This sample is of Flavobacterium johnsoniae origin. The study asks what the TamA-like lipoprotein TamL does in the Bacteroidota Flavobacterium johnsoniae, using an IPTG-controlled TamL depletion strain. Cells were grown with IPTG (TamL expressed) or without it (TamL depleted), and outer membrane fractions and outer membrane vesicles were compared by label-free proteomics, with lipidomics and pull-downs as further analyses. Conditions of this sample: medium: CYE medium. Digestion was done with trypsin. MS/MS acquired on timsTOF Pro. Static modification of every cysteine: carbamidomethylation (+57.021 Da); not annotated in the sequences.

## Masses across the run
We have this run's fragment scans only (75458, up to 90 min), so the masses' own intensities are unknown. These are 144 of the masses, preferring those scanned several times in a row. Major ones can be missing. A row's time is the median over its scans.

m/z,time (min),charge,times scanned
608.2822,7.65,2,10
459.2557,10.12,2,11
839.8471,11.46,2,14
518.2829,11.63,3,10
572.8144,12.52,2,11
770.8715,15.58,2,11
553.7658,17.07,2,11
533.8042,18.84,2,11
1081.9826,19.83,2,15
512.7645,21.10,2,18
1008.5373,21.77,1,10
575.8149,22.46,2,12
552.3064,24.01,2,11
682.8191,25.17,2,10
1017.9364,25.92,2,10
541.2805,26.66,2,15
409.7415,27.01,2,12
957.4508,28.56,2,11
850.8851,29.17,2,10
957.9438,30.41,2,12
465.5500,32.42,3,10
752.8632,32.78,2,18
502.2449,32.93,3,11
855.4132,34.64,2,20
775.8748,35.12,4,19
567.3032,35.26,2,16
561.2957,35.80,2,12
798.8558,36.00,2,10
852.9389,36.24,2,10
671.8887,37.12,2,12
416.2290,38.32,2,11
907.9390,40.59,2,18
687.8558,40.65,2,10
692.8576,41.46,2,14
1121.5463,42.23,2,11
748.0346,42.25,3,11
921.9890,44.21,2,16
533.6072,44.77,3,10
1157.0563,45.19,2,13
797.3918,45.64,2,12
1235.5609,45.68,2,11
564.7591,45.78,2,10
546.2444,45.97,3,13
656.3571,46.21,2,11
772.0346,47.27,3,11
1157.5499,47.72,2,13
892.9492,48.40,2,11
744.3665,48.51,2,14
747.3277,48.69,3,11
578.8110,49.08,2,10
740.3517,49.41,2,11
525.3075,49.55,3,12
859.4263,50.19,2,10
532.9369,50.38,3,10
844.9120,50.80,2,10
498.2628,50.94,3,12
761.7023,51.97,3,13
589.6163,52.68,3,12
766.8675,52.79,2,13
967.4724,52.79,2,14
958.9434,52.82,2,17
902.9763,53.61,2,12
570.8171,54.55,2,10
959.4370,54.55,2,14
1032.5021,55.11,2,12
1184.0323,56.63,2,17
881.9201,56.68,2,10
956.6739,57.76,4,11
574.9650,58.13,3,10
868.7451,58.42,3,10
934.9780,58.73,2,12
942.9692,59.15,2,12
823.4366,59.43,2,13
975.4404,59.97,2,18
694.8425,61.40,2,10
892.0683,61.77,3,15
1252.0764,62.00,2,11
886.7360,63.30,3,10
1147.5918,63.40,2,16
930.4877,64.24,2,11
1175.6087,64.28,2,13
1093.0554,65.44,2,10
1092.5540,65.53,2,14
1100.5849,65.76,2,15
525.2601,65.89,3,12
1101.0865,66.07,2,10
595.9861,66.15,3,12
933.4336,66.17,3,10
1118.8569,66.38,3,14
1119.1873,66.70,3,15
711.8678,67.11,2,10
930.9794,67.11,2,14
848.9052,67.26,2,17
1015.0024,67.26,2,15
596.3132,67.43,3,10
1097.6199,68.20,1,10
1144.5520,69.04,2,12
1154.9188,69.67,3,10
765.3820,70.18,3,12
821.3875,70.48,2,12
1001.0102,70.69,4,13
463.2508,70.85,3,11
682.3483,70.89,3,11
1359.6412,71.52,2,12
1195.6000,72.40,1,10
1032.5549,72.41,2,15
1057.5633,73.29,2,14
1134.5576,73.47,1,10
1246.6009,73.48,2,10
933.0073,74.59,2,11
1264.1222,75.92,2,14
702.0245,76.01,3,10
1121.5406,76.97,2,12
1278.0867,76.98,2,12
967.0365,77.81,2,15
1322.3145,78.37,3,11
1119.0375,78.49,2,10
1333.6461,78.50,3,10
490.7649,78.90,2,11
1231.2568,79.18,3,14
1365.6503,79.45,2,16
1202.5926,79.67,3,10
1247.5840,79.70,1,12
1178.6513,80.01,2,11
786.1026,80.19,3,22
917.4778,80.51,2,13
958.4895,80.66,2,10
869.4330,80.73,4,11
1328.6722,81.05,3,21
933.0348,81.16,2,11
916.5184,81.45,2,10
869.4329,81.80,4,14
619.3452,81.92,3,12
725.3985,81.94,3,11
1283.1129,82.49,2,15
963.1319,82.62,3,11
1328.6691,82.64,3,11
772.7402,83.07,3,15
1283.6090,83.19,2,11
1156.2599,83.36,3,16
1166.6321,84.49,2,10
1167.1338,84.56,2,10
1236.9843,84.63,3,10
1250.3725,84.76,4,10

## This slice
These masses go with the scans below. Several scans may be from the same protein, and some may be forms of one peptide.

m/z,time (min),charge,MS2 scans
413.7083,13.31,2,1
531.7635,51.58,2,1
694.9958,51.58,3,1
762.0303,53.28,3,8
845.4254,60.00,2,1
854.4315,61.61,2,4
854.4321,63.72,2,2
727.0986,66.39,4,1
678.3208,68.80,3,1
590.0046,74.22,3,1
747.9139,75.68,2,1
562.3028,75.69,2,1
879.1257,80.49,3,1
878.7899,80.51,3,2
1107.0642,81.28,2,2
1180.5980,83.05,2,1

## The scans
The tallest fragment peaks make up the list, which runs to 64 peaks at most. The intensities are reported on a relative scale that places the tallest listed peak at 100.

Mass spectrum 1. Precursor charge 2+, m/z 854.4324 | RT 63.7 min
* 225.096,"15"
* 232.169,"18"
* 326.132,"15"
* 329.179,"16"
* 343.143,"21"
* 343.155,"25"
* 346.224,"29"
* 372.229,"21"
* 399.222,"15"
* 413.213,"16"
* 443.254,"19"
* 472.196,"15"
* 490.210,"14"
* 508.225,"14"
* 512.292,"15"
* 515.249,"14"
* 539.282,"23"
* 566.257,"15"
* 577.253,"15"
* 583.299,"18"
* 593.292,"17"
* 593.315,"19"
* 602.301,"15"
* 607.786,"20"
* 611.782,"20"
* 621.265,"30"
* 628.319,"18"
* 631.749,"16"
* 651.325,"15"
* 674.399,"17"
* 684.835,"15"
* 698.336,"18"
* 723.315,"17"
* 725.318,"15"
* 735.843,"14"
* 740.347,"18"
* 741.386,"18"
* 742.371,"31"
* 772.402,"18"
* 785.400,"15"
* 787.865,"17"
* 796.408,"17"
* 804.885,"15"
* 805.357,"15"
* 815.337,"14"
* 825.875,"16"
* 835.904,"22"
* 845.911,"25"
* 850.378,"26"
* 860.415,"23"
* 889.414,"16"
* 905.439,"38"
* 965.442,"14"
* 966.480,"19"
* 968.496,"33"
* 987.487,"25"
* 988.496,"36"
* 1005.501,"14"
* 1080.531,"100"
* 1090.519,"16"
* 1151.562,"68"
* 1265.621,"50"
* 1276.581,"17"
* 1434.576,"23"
Sequence: LDITNANYQ[Deamidated]TEVLGR (very low)
Source protein: TonB-linked outer membrane protein, SusC/RagA family (SAMN05444388_101374, A0A1M5GE35), if the peptide is right
Annotated peaks: 329.18 -> int(ITN), 399.22 -> int(EVLG), 443.25 -> b4, 539.28 -> b5-H2O, 628.32 -> b6, 742.37 -> b7, 785.40 -> y7-H2O, 845.91 -> p-NH3++, 905.44 -> b8, 966.48 -> y8, 1080.53 -> y9, 1151.56 -> y10, 1265.62 -> y11

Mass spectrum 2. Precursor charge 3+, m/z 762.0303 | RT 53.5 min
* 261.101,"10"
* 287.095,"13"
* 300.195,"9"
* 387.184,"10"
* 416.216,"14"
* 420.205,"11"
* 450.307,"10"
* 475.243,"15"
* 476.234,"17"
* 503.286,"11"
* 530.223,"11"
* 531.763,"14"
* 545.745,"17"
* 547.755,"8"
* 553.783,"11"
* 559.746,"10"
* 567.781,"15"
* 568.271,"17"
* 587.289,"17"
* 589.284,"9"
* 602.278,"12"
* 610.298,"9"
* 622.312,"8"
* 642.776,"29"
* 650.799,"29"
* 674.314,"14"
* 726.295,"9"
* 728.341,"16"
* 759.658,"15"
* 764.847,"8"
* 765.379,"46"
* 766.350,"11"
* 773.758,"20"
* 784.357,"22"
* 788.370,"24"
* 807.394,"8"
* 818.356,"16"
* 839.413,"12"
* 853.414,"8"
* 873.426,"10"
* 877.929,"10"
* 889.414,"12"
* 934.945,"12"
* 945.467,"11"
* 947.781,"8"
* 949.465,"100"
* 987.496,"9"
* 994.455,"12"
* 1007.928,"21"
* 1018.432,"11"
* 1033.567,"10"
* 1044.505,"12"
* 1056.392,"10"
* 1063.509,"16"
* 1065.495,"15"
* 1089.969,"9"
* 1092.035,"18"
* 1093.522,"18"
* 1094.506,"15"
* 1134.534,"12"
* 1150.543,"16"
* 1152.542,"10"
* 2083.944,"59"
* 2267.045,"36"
Sequence: VTVDDTNKNFSNPSDFN[Deamidated]LQK (low); else VTVDDTNKNFSNPSDFNLQ[Deamidated]K (low)
Source protein: TonB-linked outer membrane protein, SusC/RagA family (SAMN05444388_101374, A0A1M5GE35)
Annotated peaks for the first candidate: 300.20 -> b3, 475.24 -> y8++, 503.29 -> y4, 567.78 -> b10++, 602.28 -> b11-H2O++, 765.38 -> y6, 873.43 -> b8, 877.93 -> y15++, 949.47 -> y8, 1063.51 -> y9, 1134.53 -> b10, 1150.54 -> y10, 2083.94 -> y18

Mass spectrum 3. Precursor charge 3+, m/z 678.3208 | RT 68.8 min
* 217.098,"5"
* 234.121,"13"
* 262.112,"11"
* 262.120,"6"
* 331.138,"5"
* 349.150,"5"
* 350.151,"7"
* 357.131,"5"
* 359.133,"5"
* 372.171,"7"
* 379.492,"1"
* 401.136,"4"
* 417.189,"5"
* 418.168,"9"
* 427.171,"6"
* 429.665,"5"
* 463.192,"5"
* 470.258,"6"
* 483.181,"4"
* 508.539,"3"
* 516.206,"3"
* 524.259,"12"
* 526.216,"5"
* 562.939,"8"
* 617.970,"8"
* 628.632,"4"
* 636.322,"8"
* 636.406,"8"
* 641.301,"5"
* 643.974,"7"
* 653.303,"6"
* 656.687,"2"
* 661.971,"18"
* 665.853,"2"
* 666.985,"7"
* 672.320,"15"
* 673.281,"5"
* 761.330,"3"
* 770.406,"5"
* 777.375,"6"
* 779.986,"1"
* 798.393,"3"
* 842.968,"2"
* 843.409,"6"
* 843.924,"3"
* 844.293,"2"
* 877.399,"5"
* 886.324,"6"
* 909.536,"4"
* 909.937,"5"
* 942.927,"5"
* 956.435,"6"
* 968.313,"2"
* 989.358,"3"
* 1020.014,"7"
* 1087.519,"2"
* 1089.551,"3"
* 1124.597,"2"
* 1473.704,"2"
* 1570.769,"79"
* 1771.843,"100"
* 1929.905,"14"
Sequence: NFSNPSDFNLQKGDFFR (fairly high)
Source protein: TonB-linked outer membrane protein, SusC/RagA family (SAMN05444388_101374, A0A1M5GE35)
Annotated peaks: 234.12 -> a2, 262.12 -> b2, 331.14 -> b3-H2O, 349.15 -> b3, 463.19 -> b4, 636.32 -> y10++, 641.30 -> y5, 672.32 -> p-H2O+++, 777.38 -> y13-NH3++, 1124.60 -> y9, 1473.70 -> y12, 1570.77 -> y13, 1771.84 -> y15

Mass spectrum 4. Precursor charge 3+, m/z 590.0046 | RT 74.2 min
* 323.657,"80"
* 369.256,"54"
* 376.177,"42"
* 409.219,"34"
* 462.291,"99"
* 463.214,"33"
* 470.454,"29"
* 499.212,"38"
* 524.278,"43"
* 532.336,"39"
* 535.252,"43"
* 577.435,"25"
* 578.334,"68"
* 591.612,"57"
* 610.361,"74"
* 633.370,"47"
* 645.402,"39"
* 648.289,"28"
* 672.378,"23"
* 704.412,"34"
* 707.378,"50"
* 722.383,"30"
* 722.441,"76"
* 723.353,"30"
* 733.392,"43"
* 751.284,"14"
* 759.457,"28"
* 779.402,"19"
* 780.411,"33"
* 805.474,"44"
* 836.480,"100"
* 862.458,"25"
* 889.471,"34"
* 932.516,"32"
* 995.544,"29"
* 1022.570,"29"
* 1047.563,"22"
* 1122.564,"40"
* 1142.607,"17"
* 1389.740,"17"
Sequence: VRLYLTGENLFTITK (fairly high)
Source protein: TonB-linked outer membrane protein, SusC/RagA family (SAMN05444388_101374, A0A1M5GE35)
Annotated peaks: 369.26 -> b3, 462.29 -> y4, 645.40 -> b5, 722.44 -> y6, 836.48 -> y7, 932.52 -> b8, 1022.57 -> y9, 1142.61 -> b10-NH3, 1389.74 -> b12-H2O

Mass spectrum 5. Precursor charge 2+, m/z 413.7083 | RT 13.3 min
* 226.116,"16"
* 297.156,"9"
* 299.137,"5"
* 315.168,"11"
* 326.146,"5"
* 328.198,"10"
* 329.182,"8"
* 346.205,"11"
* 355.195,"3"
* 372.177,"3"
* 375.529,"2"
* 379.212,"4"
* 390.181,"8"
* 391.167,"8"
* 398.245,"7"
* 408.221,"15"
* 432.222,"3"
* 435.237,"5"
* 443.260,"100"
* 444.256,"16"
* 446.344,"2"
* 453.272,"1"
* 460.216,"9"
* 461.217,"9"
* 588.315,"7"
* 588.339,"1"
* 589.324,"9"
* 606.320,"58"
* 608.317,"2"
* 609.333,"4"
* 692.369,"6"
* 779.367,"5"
Sequence: GYYPQAK (high)
Source protein: TonB-linked outer membrane protein, SusC/RagA family (SAMN05444388_101374, A0A1M5GE35)
Annotated peaks: 297.16 -> int(PQA), 328.20 -> y3-H2O, 329.18 -> y3-NH3, 346.21 -> y3, 443.26 -> y4, 460.22 -> int(YPQA), 606.32 -> y5

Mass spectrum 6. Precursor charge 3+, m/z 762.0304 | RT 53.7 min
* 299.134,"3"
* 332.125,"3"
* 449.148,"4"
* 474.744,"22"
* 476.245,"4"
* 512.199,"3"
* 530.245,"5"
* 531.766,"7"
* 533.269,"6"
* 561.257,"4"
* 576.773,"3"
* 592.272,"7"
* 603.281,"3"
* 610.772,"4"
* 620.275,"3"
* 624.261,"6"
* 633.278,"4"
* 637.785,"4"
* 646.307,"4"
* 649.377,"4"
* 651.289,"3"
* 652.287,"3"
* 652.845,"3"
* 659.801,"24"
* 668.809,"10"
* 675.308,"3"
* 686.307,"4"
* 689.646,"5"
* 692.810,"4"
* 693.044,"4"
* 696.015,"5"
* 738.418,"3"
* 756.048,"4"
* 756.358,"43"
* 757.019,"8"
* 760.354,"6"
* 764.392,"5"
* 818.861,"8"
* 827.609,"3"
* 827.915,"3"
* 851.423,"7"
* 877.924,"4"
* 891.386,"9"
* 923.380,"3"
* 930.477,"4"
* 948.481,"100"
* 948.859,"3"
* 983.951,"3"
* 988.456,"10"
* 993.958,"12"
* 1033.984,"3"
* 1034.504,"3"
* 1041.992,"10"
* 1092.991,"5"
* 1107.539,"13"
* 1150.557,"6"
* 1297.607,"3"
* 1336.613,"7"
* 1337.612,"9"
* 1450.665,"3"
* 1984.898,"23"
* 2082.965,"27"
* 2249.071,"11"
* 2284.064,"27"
Sequence: VTVDDTNKNFSN[Deamidated]PSDFNLQK (very low); else VTVDDTNKN[Deamidated]FSNPSDFNLQK (very low); else VTVDDTN[Deamidated]KNFSNPSDFNLQK (very low)
Source protein: TonB-linked outer membrane protein, SusC/RagA family (SAMN05444388_101374, A0A1M5GE35)
Annotated peaks for the first candidate: 474.74 -> y8++, 530.25 -> b5, 649.38 -> y5, 659.80 -> b12-H2O++, 668.81 -> b12++, 756.36 -> p-NH3+++, 764.39 -> y6, 851.42 -> y7, 877.92 -> y15++, 930.48 -> y8-H2O, 948.48 -> y8, 983.95 -> y17-H2O++, 1033.98 -> y18-NH3++, 1092.99 -> y19++, 1150.56 -> y10, 1297.61 -> y11, 1336.61 -> b12, 1337.61 -> b12 isotope, 1984.90 -> y17

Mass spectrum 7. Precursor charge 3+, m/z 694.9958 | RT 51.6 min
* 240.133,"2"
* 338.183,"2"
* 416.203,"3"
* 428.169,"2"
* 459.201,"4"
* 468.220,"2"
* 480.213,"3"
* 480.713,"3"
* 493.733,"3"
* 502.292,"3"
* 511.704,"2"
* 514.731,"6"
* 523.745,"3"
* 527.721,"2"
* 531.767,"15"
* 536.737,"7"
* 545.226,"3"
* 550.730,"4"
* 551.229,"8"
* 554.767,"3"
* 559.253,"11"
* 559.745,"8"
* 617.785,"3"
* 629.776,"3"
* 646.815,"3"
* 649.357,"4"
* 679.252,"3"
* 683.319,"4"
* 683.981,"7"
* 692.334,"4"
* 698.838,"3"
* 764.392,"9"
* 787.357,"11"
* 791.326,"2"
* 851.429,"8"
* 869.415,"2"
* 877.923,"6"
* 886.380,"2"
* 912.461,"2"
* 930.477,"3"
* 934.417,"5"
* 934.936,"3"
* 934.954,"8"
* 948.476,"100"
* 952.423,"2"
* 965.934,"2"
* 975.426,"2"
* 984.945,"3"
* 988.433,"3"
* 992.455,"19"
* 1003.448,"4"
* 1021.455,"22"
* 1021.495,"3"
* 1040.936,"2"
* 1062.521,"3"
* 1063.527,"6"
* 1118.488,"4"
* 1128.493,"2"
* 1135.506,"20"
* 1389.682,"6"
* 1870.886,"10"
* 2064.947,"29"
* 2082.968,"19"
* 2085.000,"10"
Sequence: VDDTNKNFSNPSDFNLQK (high)
Source protein: TonB-linked outer membrane protein, SusC/RagA family (SAMN05444388_101374, A0A1M5GE35)
Annotated peaks: 459.20 -> b8-NH3++, 502.29 -> y4, 531.77 -> y9++, 545.23 -> b5, 559.25 -> b10-H2O++, 559.75 -> b10-NH3++, 649.36 -> y5, 764.39 -> y6, 787.36 -> b7, 851.43 -> y7, 930.48 -> y8-H2O, 934.42 -> b8, 934.94 -> y16++, 948.48 -> y8, 992.46 -> y17++, 1003.45 -> b9-H2O, 1021.46 -> b9, 1062.52 -> y9, 1118.49 -> b10-NH3, 1135.51 -> b10, 2082.97 -> p

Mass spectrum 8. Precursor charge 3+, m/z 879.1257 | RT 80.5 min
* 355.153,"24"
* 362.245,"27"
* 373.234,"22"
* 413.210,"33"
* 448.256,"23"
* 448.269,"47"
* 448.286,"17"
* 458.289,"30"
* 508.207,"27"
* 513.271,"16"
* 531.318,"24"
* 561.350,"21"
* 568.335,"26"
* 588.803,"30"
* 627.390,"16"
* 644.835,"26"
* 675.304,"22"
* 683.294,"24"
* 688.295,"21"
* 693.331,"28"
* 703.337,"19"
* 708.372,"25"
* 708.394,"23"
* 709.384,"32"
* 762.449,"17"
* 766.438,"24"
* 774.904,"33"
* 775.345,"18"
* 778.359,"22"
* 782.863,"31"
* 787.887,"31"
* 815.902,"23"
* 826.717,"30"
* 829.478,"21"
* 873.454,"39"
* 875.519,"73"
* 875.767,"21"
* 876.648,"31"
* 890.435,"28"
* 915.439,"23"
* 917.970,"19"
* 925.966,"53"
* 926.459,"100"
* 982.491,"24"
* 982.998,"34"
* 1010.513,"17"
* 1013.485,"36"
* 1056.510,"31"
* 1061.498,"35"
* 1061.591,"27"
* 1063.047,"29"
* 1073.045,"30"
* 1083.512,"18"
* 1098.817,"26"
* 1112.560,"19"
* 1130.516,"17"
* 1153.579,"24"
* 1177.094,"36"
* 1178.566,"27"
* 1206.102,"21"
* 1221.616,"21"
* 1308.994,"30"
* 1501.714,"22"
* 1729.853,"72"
Sequence: FKTIQFGYSFPQEWINSISLTK at M+1 (low)
Source protein: TonB-linked outer membrane protein, SusC/RagA family (SAMN05444388_101374, A0A1M5GE35), if the peptide is right
Annotated peaks: 448.27 -> y4, 561.35 -> y5, 708.37 -> y12++, 762.45 -> y7, 875.52 -> y8, 926.46 -> y16-H2O++, 1061.59 -> y9, 1073.05 -> y18++

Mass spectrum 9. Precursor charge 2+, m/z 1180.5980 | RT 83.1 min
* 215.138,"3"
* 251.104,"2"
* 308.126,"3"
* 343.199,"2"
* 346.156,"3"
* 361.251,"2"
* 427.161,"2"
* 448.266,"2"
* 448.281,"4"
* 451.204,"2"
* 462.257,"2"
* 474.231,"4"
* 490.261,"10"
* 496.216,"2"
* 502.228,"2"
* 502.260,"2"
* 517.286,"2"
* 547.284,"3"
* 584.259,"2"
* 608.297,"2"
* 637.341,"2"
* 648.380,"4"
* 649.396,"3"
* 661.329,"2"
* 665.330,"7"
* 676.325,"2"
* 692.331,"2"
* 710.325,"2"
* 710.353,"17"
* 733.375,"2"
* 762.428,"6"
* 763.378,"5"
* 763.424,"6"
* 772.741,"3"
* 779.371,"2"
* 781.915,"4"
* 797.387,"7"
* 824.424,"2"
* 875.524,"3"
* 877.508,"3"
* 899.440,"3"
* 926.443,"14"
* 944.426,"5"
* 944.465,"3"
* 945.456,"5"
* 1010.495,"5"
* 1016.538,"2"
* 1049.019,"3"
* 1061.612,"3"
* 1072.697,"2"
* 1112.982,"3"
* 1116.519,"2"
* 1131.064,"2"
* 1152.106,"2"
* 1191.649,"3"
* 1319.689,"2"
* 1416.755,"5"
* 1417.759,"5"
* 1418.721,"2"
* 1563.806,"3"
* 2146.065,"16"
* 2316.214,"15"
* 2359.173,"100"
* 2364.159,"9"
Sequence: TIQFGYSFPQ[Deamidated]EWINSISLTK (fairly high); else TIQFGYSFPQEWIN[Deamidated]SISLTK (very low)
Source protein: TonB-linked outer membrane protein, SusC/RagA family (SAMN05444388_101374, A0A1M5GE35)
Annotated peaks for the first candidate: 215.14 -> b2, 308.13 -> int(GYS), 343.20 -> b3, 361.25 -> y3, 448.28 -> y4, 490.26 -> b4, 547.28 -> b5, 692.33 -> b6-H2O, 710.35 -> b6, 762.43 -> y7, 779.37 -> b7-H2O, 797.39 -> b7, 875.52 -> y8, 926.44 -> b8-H2O, 944.47 -> b8, 1061.61 -> y9, 1319.69 -> y11, 1416.76 -> y12, 1417.76 -> y12 isotope, 1563.81 -> y13, 2146.07 -> y18

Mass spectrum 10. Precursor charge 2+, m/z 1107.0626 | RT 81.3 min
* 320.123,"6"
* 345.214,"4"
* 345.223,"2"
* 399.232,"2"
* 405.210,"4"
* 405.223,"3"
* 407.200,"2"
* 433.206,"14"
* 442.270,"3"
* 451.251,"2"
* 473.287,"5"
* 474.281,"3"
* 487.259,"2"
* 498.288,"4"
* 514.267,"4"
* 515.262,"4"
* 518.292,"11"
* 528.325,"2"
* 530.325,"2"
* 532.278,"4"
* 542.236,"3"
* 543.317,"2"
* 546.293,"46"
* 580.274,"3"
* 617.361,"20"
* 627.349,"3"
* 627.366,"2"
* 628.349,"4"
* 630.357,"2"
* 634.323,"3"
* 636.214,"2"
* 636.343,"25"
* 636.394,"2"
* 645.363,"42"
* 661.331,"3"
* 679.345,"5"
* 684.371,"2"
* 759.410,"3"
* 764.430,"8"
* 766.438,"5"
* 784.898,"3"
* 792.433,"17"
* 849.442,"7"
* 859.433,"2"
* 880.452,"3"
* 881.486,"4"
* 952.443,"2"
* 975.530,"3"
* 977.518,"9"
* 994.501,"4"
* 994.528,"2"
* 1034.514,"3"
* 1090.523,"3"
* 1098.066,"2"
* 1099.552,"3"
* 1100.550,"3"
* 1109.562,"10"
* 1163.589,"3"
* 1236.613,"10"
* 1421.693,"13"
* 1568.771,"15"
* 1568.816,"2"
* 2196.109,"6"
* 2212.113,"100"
Sequence: GFDLLVFGQGAGGNMIYQGLR (high)
Source protein: TonB-linked outer membrane protein, SusC/RagA family (SAMN05444388_101374, A0A1M5GE35)
Annotated peaks: 320.12 -> b3, 345.22 -> y3, 405.21 -> a4, 433.21 -> b4, 473.29 -> y4, 518.29 -> a5, 546.29 -> b5, 617.36 -> a6, 627.35 -> b6-H2O, 636.34 -> y5, 645.36 -> b6, 764.43 -> a7, 784.90 -> y15++, 792.43 -> b7, 849.44 -> b8, 977.52 -> b9, 994.50 -> y8, 1034.51 -> b10, 1098.07 -> p-H2O++, 1236.61 -> y12, 1421.69 -> y14, 1568.77 -> y15

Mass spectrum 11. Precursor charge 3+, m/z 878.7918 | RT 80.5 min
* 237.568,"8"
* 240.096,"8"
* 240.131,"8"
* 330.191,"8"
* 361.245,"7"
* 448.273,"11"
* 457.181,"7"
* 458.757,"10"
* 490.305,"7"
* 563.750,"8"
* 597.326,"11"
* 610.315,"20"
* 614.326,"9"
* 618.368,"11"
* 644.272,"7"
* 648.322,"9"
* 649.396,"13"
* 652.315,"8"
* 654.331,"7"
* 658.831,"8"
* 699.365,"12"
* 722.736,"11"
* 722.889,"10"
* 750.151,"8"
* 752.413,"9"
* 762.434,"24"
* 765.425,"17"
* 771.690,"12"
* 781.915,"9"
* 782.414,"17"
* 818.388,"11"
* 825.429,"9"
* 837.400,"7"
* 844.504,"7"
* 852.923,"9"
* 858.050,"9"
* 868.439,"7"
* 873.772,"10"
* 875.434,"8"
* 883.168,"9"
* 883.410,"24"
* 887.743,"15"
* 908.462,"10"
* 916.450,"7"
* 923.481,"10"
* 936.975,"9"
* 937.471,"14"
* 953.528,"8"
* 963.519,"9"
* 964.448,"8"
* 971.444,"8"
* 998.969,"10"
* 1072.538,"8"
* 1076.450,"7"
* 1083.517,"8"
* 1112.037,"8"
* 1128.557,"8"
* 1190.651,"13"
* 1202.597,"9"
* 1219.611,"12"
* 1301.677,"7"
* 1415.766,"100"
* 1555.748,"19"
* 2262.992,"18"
Compared with scan 9, this peptide measures about 274.17 Da heavier. Shared peaks include that scan's y3, y4 and y7.
Sequence: FKTIQFGYSFPQEWINSISLTK (high)
Source protein: TonB-linked outer membrane protein, SusC/RagA family (SAMN05444388_101374, A0A1M5GE35)
Annotated peaks: 361.25 -> y3, 448.27 -> y4, 490.31 -> b4, 610.32 -> b10++, 618.37 -> b5, 658.83 -> b11++, 699.37 -> y12-H2O++, 762.43 -> y7, 765.43 -> b6, 781.92 -> y13++, 825.43 -> y14++, 936.98 -> b15++, 937.47 -> b15++ isotope, 1072.54 -> b9, 1128.56 -> b19-H2O++, 1190.65 -> y10, 1202.60 -> b10-NH3, 1219.61 -> b10, 1301.68 -> y11-NH3, 1415.77 -> y12, 1555.75 -> b13-H2O

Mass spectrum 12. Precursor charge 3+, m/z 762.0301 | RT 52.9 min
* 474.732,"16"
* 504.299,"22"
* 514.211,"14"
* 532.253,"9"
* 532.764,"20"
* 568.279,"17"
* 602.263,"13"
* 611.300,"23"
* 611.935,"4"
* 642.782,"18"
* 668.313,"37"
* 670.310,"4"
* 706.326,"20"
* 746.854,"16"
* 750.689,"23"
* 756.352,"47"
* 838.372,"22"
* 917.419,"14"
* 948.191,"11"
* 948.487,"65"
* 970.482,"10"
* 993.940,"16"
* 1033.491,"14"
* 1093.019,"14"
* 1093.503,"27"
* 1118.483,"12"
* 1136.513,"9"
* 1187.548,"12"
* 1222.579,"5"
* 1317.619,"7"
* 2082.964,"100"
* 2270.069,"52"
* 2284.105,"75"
Sequence: VTVDDTNKN[Deamidated]FSNPSDFNLQK (very low); else VTVDDTN[Deamidated]KNFSNPSDFNLQK (very low); else VTVDDTNKNFSN[Deamidated]PSDFNLQK (very low)
Source protein: TonB-linked outer membrane protein, SusC/RagA family (SAMN05444388_101374, A0A1M5GE35), if the peptide is right
Annotated peaks for the first candidate: 706.33 -> y12++, 756.35 -> p-NH3+++, 948.49 -> y8, 1033.49 -> y18-H2O++, 1093.02 -> y19++, 1118.48 -> b10-NH3, 1222.58 -> b11

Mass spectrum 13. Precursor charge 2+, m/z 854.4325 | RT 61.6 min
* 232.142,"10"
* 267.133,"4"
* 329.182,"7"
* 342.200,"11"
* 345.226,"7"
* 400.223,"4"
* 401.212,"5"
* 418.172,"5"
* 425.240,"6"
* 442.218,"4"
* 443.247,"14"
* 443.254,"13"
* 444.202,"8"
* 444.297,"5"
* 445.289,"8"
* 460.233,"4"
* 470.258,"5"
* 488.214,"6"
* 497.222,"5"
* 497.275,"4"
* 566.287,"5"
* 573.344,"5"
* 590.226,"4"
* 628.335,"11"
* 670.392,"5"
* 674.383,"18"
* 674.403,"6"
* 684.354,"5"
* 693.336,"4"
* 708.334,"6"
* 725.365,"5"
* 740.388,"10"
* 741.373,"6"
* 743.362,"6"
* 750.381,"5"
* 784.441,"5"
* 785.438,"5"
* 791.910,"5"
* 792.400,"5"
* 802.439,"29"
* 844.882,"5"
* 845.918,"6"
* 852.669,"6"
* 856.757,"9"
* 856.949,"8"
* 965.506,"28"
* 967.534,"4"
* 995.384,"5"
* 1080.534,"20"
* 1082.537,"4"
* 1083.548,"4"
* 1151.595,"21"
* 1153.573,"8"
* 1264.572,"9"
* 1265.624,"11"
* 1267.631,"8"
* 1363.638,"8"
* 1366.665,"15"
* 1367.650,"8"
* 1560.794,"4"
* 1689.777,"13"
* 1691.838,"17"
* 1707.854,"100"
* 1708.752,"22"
Sequence: LDITNAN[Deamidated]YQTEVLGR (high)
Source protein: TonB-linked outer membrane protein, SusC/RagA family (SAMN05444388_101374, A0A1M5GE35)
Annotated peaks: 232.14 -> y2, 329.18 -> int(ITN), 342.20 -> b3, 345.23 -> y3, 400.22 -> int(ITNA), 425.24 -> b4-H2O, 443.25 -> b4, 443.25 -> int(TEVL), 444.30 -> y4, 573.34 -> y5, 628.34 -> b6, 674.38 -> y6, 740.39 -> y13++, 743.36 -> b7, 784.44 -> y7-H2O, 802.44 -> y7, 845.92 -> p-NH3++, 965.51 -> y8, 1080.53 -> y9, 1264.57 -> b11, 1265.62 -> y11, 1363.64 -> b12, 1366.67 -> y12, 1707.85 -> p

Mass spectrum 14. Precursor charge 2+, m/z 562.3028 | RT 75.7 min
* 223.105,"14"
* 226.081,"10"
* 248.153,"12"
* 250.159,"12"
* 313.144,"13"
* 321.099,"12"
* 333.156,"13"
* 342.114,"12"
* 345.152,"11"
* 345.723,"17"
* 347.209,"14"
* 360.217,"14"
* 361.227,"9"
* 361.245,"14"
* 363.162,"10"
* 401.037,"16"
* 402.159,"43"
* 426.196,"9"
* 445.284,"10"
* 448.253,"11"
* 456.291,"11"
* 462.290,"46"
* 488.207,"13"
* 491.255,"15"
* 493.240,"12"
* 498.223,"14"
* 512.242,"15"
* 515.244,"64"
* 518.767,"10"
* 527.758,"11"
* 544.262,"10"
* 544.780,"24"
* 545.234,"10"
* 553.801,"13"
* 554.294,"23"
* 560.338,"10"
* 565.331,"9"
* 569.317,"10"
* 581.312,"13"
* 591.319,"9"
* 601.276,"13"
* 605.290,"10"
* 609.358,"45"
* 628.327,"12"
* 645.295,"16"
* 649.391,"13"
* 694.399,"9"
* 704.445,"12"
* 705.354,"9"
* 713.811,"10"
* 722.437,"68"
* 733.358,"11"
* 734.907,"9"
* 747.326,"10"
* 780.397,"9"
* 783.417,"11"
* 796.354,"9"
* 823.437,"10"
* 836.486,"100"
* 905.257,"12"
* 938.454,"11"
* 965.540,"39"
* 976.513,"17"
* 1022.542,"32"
Against scan 4, the neutral mass is about 644.40 Da lighter. Shared peaks include that scan's y4, y6 and y7.
Sequence: TGENLFTITK (high)
Source protein: TonB-linked outer membrane protein, SusC/RagA family (SAMN05444388_101374, A0A1M5GE35)
Annotated peaks: 361.25 -> y3, 402.16 -> b4, 462.29 -> y4, 498.22 -> b5-NH3, 515.24 -> b5, 609.36 -> y5, 645.30 -> b6-NH3, 722.44 -> y6, 836.49 -> y7, 965.54 -> y8, 1022.54 -> y9

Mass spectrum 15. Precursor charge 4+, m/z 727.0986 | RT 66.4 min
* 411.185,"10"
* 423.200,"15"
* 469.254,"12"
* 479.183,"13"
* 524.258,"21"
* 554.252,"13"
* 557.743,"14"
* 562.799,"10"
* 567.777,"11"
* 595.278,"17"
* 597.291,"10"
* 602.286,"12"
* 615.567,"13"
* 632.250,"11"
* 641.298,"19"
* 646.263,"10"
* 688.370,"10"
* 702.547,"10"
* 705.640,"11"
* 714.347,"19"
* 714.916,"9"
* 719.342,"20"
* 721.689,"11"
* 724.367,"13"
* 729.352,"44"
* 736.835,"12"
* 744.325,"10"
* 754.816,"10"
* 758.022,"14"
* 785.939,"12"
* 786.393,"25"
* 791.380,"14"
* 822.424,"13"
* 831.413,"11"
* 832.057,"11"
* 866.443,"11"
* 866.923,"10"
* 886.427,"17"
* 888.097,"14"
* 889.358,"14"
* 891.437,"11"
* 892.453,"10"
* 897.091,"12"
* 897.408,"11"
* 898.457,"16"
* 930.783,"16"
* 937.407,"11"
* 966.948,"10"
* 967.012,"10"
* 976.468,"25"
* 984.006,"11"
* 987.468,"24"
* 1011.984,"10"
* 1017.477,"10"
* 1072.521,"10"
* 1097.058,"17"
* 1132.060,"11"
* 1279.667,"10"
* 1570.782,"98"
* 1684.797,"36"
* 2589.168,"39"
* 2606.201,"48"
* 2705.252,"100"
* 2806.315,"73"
Sequence: VTVDDTNKNFSNPSDFNLQKGDFFR (fairly high)
Source protein: TonB-linked outer membrane protein, SusC/RagA family (SAMN05444388_101374, A0A1M5GE35)
Annotated peaks: 469.25 -> y3, 524.26 -> y13+++, 562.80 -> y9++, 567.78 -> b10++, 602.29 -> b11-H2O++, 641.30 -> y5, 886.43 -> y15++, 987.47 -> b9, 1072.52 -> y18-NH3++, 1570.78 -> y13, 1684.80 -> y14, 2589.17 -> y22-NH3, 2606.20 -> y22, 2705.25 -> y23, 2806.32 -> y24

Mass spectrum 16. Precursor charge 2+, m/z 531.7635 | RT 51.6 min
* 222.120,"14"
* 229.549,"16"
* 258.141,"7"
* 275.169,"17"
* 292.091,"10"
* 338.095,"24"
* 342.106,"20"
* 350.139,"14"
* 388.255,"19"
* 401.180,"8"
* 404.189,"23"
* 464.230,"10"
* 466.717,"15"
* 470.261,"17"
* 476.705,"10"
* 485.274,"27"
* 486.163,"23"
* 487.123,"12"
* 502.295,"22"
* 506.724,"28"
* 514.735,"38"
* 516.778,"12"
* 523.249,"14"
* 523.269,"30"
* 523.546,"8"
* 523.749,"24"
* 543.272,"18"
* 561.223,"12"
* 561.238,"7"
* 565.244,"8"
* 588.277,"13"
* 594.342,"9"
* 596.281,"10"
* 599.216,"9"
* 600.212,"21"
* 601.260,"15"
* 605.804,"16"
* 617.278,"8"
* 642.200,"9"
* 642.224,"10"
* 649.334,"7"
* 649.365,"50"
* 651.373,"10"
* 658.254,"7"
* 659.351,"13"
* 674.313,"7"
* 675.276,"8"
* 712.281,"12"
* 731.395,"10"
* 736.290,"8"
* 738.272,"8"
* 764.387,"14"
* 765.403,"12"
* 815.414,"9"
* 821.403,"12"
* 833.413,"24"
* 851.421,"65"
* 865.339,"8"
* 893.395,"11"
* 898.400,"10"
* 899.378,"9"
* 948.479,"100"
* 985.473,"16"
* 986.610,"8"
Relative to scan 7, the neutral mass is about 1020.45 Da lighter. Recurring here: that scan's y4, y5, y6, y7 and y8.
Sequence: NPSDFNLQK (high)
Source protein: TonB-linked outer membrane protein, SusC/RagA family (SAMN05444388_101374, A0A1M5GE35)
Annotated peaks: 258.14 -> y2-NH3, 275.17 -> y2, 388.26 -> y3, 485.27 -> y4-NH3, 502.30 -> y4, 523.25 -> p-NH3++, 561.22 -> b5, 649.37 -> y5, 658.25 -> b6-NH3, 674.31 -> int(PSDFNL), 675.28 -> b6, 764.39 -> y6, 833.41 -> y7-H2O, 851.42 -> y7, 898.40 -> b8-H2O, 899.38 -> b8-NH3, 948.48 -> y8

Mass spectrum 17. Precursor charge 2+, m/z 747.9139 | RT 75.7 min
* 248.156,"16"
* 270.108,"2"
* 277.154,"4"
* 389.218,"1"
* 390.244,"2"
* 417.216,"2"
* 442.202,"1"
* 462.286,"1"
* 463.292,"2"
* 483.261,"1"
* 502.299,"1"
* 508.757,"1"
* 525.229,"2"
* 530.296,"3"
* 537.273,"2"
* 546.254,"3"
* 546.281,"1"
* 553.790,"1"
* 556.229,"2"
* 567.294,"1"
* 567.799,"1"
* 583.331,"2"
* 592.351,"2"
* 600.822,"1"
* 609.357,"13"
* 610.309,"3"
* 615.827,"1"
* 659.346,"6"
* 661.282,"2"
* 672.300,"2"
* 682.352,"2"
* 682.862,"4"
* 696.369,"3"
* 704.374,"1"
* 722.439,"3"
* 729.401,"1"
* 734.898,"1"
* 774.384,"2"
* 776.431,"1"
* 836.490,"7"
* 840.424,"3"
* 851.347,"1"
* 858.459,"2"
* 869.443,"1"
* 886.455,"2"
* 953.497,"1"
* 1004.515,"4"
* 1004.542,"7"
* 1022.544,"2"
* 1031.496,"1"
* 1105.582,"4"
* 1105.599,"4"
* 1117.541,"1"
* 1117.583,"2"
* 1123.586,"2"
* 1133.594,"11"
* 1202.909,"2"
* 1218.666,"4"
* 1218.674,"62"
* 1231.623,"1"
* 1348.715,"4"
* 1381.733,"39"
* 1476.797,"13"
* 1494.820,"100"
Against scan 4, the neutral mass is about 273.18 Da lighter. The peaks in common include that scan's y4, y6 and y7. Moved by the same mass: that scan's b8 to 659.35 (b6 here).
Sequence: LYLT[Dehydrated]GENLFTITK (medium); else LYLTGE[Dehydrated]NLFTITK (very low)
Source protein: TonB-linked outer membrane protein, SusC/RagA family (SAMN05444388_101374, A0A1M5GE35)
Annotated peaks for the first candidate: 248.16 -> y2, 270.11 -> int(T[Dehydrated]GE), 277.15 -> b2, 390.24 -> b3, 462.29 -> y4, 483.26 -> y8++, 502.30 -> a5, 530.30 -> b5, 609.36 -> y5, 659.35 -> b6, 682.86 -> y12-NH3++, 722.44 -> y6, 836.49 -> y7, 869.44 -> b8-NH3, 886.46 -> b8, 1004.54 -> y9-H2O, 1022.54 -> y9, 1105.58 -> y10, 1117.54 -> b10-NH3, 1218.67 -> y11, 1348.72 -> b12, 1381.73 -> y12, 1494.82 -> p

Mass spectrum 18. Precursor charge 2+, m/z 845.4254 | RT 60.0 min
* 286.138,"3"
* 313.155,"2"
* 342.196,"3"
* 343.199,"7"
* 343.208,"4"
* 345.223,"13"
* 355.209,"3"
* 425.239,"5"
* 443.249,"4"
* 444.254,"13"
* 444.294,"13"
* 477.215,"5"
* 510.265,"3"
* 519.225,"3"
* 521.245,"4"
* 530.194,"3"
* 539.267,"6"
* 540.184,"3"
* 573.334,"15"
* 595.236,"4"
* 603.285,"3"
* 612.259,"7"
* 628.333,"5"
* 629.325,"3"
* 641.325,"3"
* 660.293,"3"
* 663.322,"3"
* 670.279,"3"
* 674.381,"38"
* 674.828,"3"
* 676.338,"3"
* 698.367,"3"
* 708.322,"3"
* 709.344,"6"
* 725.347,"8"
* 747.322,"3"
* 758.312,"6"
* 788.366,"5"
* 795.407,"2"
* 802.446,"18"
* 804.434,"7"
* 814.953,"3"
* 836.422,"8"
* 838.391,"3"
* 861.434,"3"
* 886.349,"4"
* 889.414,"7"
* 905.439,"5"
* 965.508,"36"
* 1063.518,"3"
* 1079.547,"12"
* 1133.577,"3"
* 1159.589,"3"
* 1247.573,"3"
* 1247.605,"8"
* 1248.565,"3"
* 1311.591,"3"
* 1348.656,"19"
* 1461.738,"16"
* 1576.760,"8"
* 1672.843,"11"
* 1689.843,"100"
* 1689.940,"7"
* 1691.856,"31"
Compared with scan 13, this peptide measures about 18.01 Da lighter. Recurring here: that scan's b3, b4, y3, y4, y5, y6, y7 and y8. Moved by the same mass: that scan's b7 to 725.35, y11 to 1247.61, y12 to 1348.66.
Sequence: LDITN[Ammonia-loss]ANYQTEVLGR (low); else LDITNAN[Ammonia-loss]YQTEVLGR (very low)
Source protein: TonB-linked outer membrane protein, SusC/RagA family (SAMN05444388_101374, A0A1M5GE35), if the peptide is right
Annotated peaks for the first candidate: 342.20 -> b3, 345.22 -> y3, 425.24 -> b4-H2O, 443.25 -> b4, 444.29 -> y4, 573.33 -> y5, 674.38 -> y6, 674.83 -> y12++, 708.32 -> b7-NH3, 725.35 -> b7, 802.45 -> y7, 836.42 -> p-H2O++, 965.51 -> y8, 1079.55 -> y9, 1133.58 -> y10-NH3, 1247.61 -> y11, 1348.66 -> y12, 1461.74 -> y13, 1576.76 -> y14, 1689.84 -> p

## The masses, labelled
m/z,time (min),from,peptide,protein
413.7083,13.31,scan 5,GYYPQAK,"TonB-linked outer membrane protein, SusC/RagA family (A0A1M5GE35)"
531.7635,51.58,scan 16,NPSDFNLQK,"TonB-linked outer membrane protein, SusC/RagA family (A0A1M5GE35)"
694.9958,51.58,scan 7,VDDTNKNFSNPSDFNLQK,"TonB-linked outer membrane protein, SusC/RagA family (A0A1M5GE35)"
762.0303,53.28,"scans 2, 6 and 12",VTVDDTNKNFSNPSDFN[Deamidated]LQK (site uncertain),"TonB-linked outer membrane protein, SusC/RagA family (A0A1M5GE35)"
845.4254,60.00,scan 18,LDITN[Ammonia-loss]ANYQTEVLGR (uncertain),"TonB-linked outer membrane protein, SusC/RagA family (A0A1M5GE35), if the peptide is right"
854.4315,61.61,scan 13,LDITNAN[Deamidated]YQTEVLGR,"TonB-linked outer membrane protein, SusC/RagA family (A0A1M5GE35)"
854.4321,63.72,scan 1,LDITNANYQ[Deamidated]TEVLGR (only a guess),"TonB-linked outer membrane protein, SusC/RagA family (A0A1M5GE35), if the peptide is right"
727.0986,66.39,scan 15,VTVDDTNKNFSNPSDFNLQKGDFFR,"TonB-linked outer membrane protein, SusC/RagA family (A0A1M5GE35)"
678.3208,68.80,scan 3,NFSNPSDFNLQKGDFFR,"TonB-linked outer membrane protein, SusC/RagA family (A0A1M5GE35)"
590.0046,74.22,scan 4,VRLYLTGENLFTITK,"TonB-linked outer membrane protein, SusC/RagA family (A0A1M5GE35)"
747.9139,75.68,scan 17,LYLT[Dehydrated]GENLFTITK (site uncertain),"TonB-linked outer membrane protein, SusC/RagA family (A0A1M5GE35)"
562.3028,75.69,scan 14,TGENLFTITK,"TonB-linked outer membrane protein, SusC/RagA family (A0A1M5GE35)"
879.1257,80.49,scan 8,FKTIQFGYSFPQEWINSISLTK at M+1 (uncertain),"TonB-linked outer membrane protein, SusC/RagA family (A0A1M5GE35), if the peptide is right"
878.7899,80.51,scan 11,FKTIQFGYSFPQEWINSISLTK,"TonB-linked outer membrane protein, SusC/RagA family (A0A1M5GE35)"
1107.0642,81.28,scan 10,GFDLLVFGQGAGGNMIYQGLR,"TonB-linked outer membrane protein, SusC/RagA family (A0A1M5GE35)"
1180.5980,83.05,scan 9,TIQFGYSFPQ[Deamidated]EWINSISLTK (site uncertain),"TonB-linked outer membrane protein, SusC/RagA family (A0A1M5GE35)"

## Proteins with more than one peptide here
- Scans 2, 3, 4, 5, 6, 7, 9, 10, 11, 13, 14, 15, 16 and 17: 13 peptides of TonB-linked outer membrane protein, SusC/RagA family (SAMN05444388_101374, A0A1M5GE35). These scans cover residues 898-918, 920-934, 947-1008 and 1033-1039 of its 1049 residues. Scans 1, 8, 12 and 18 may belong here too.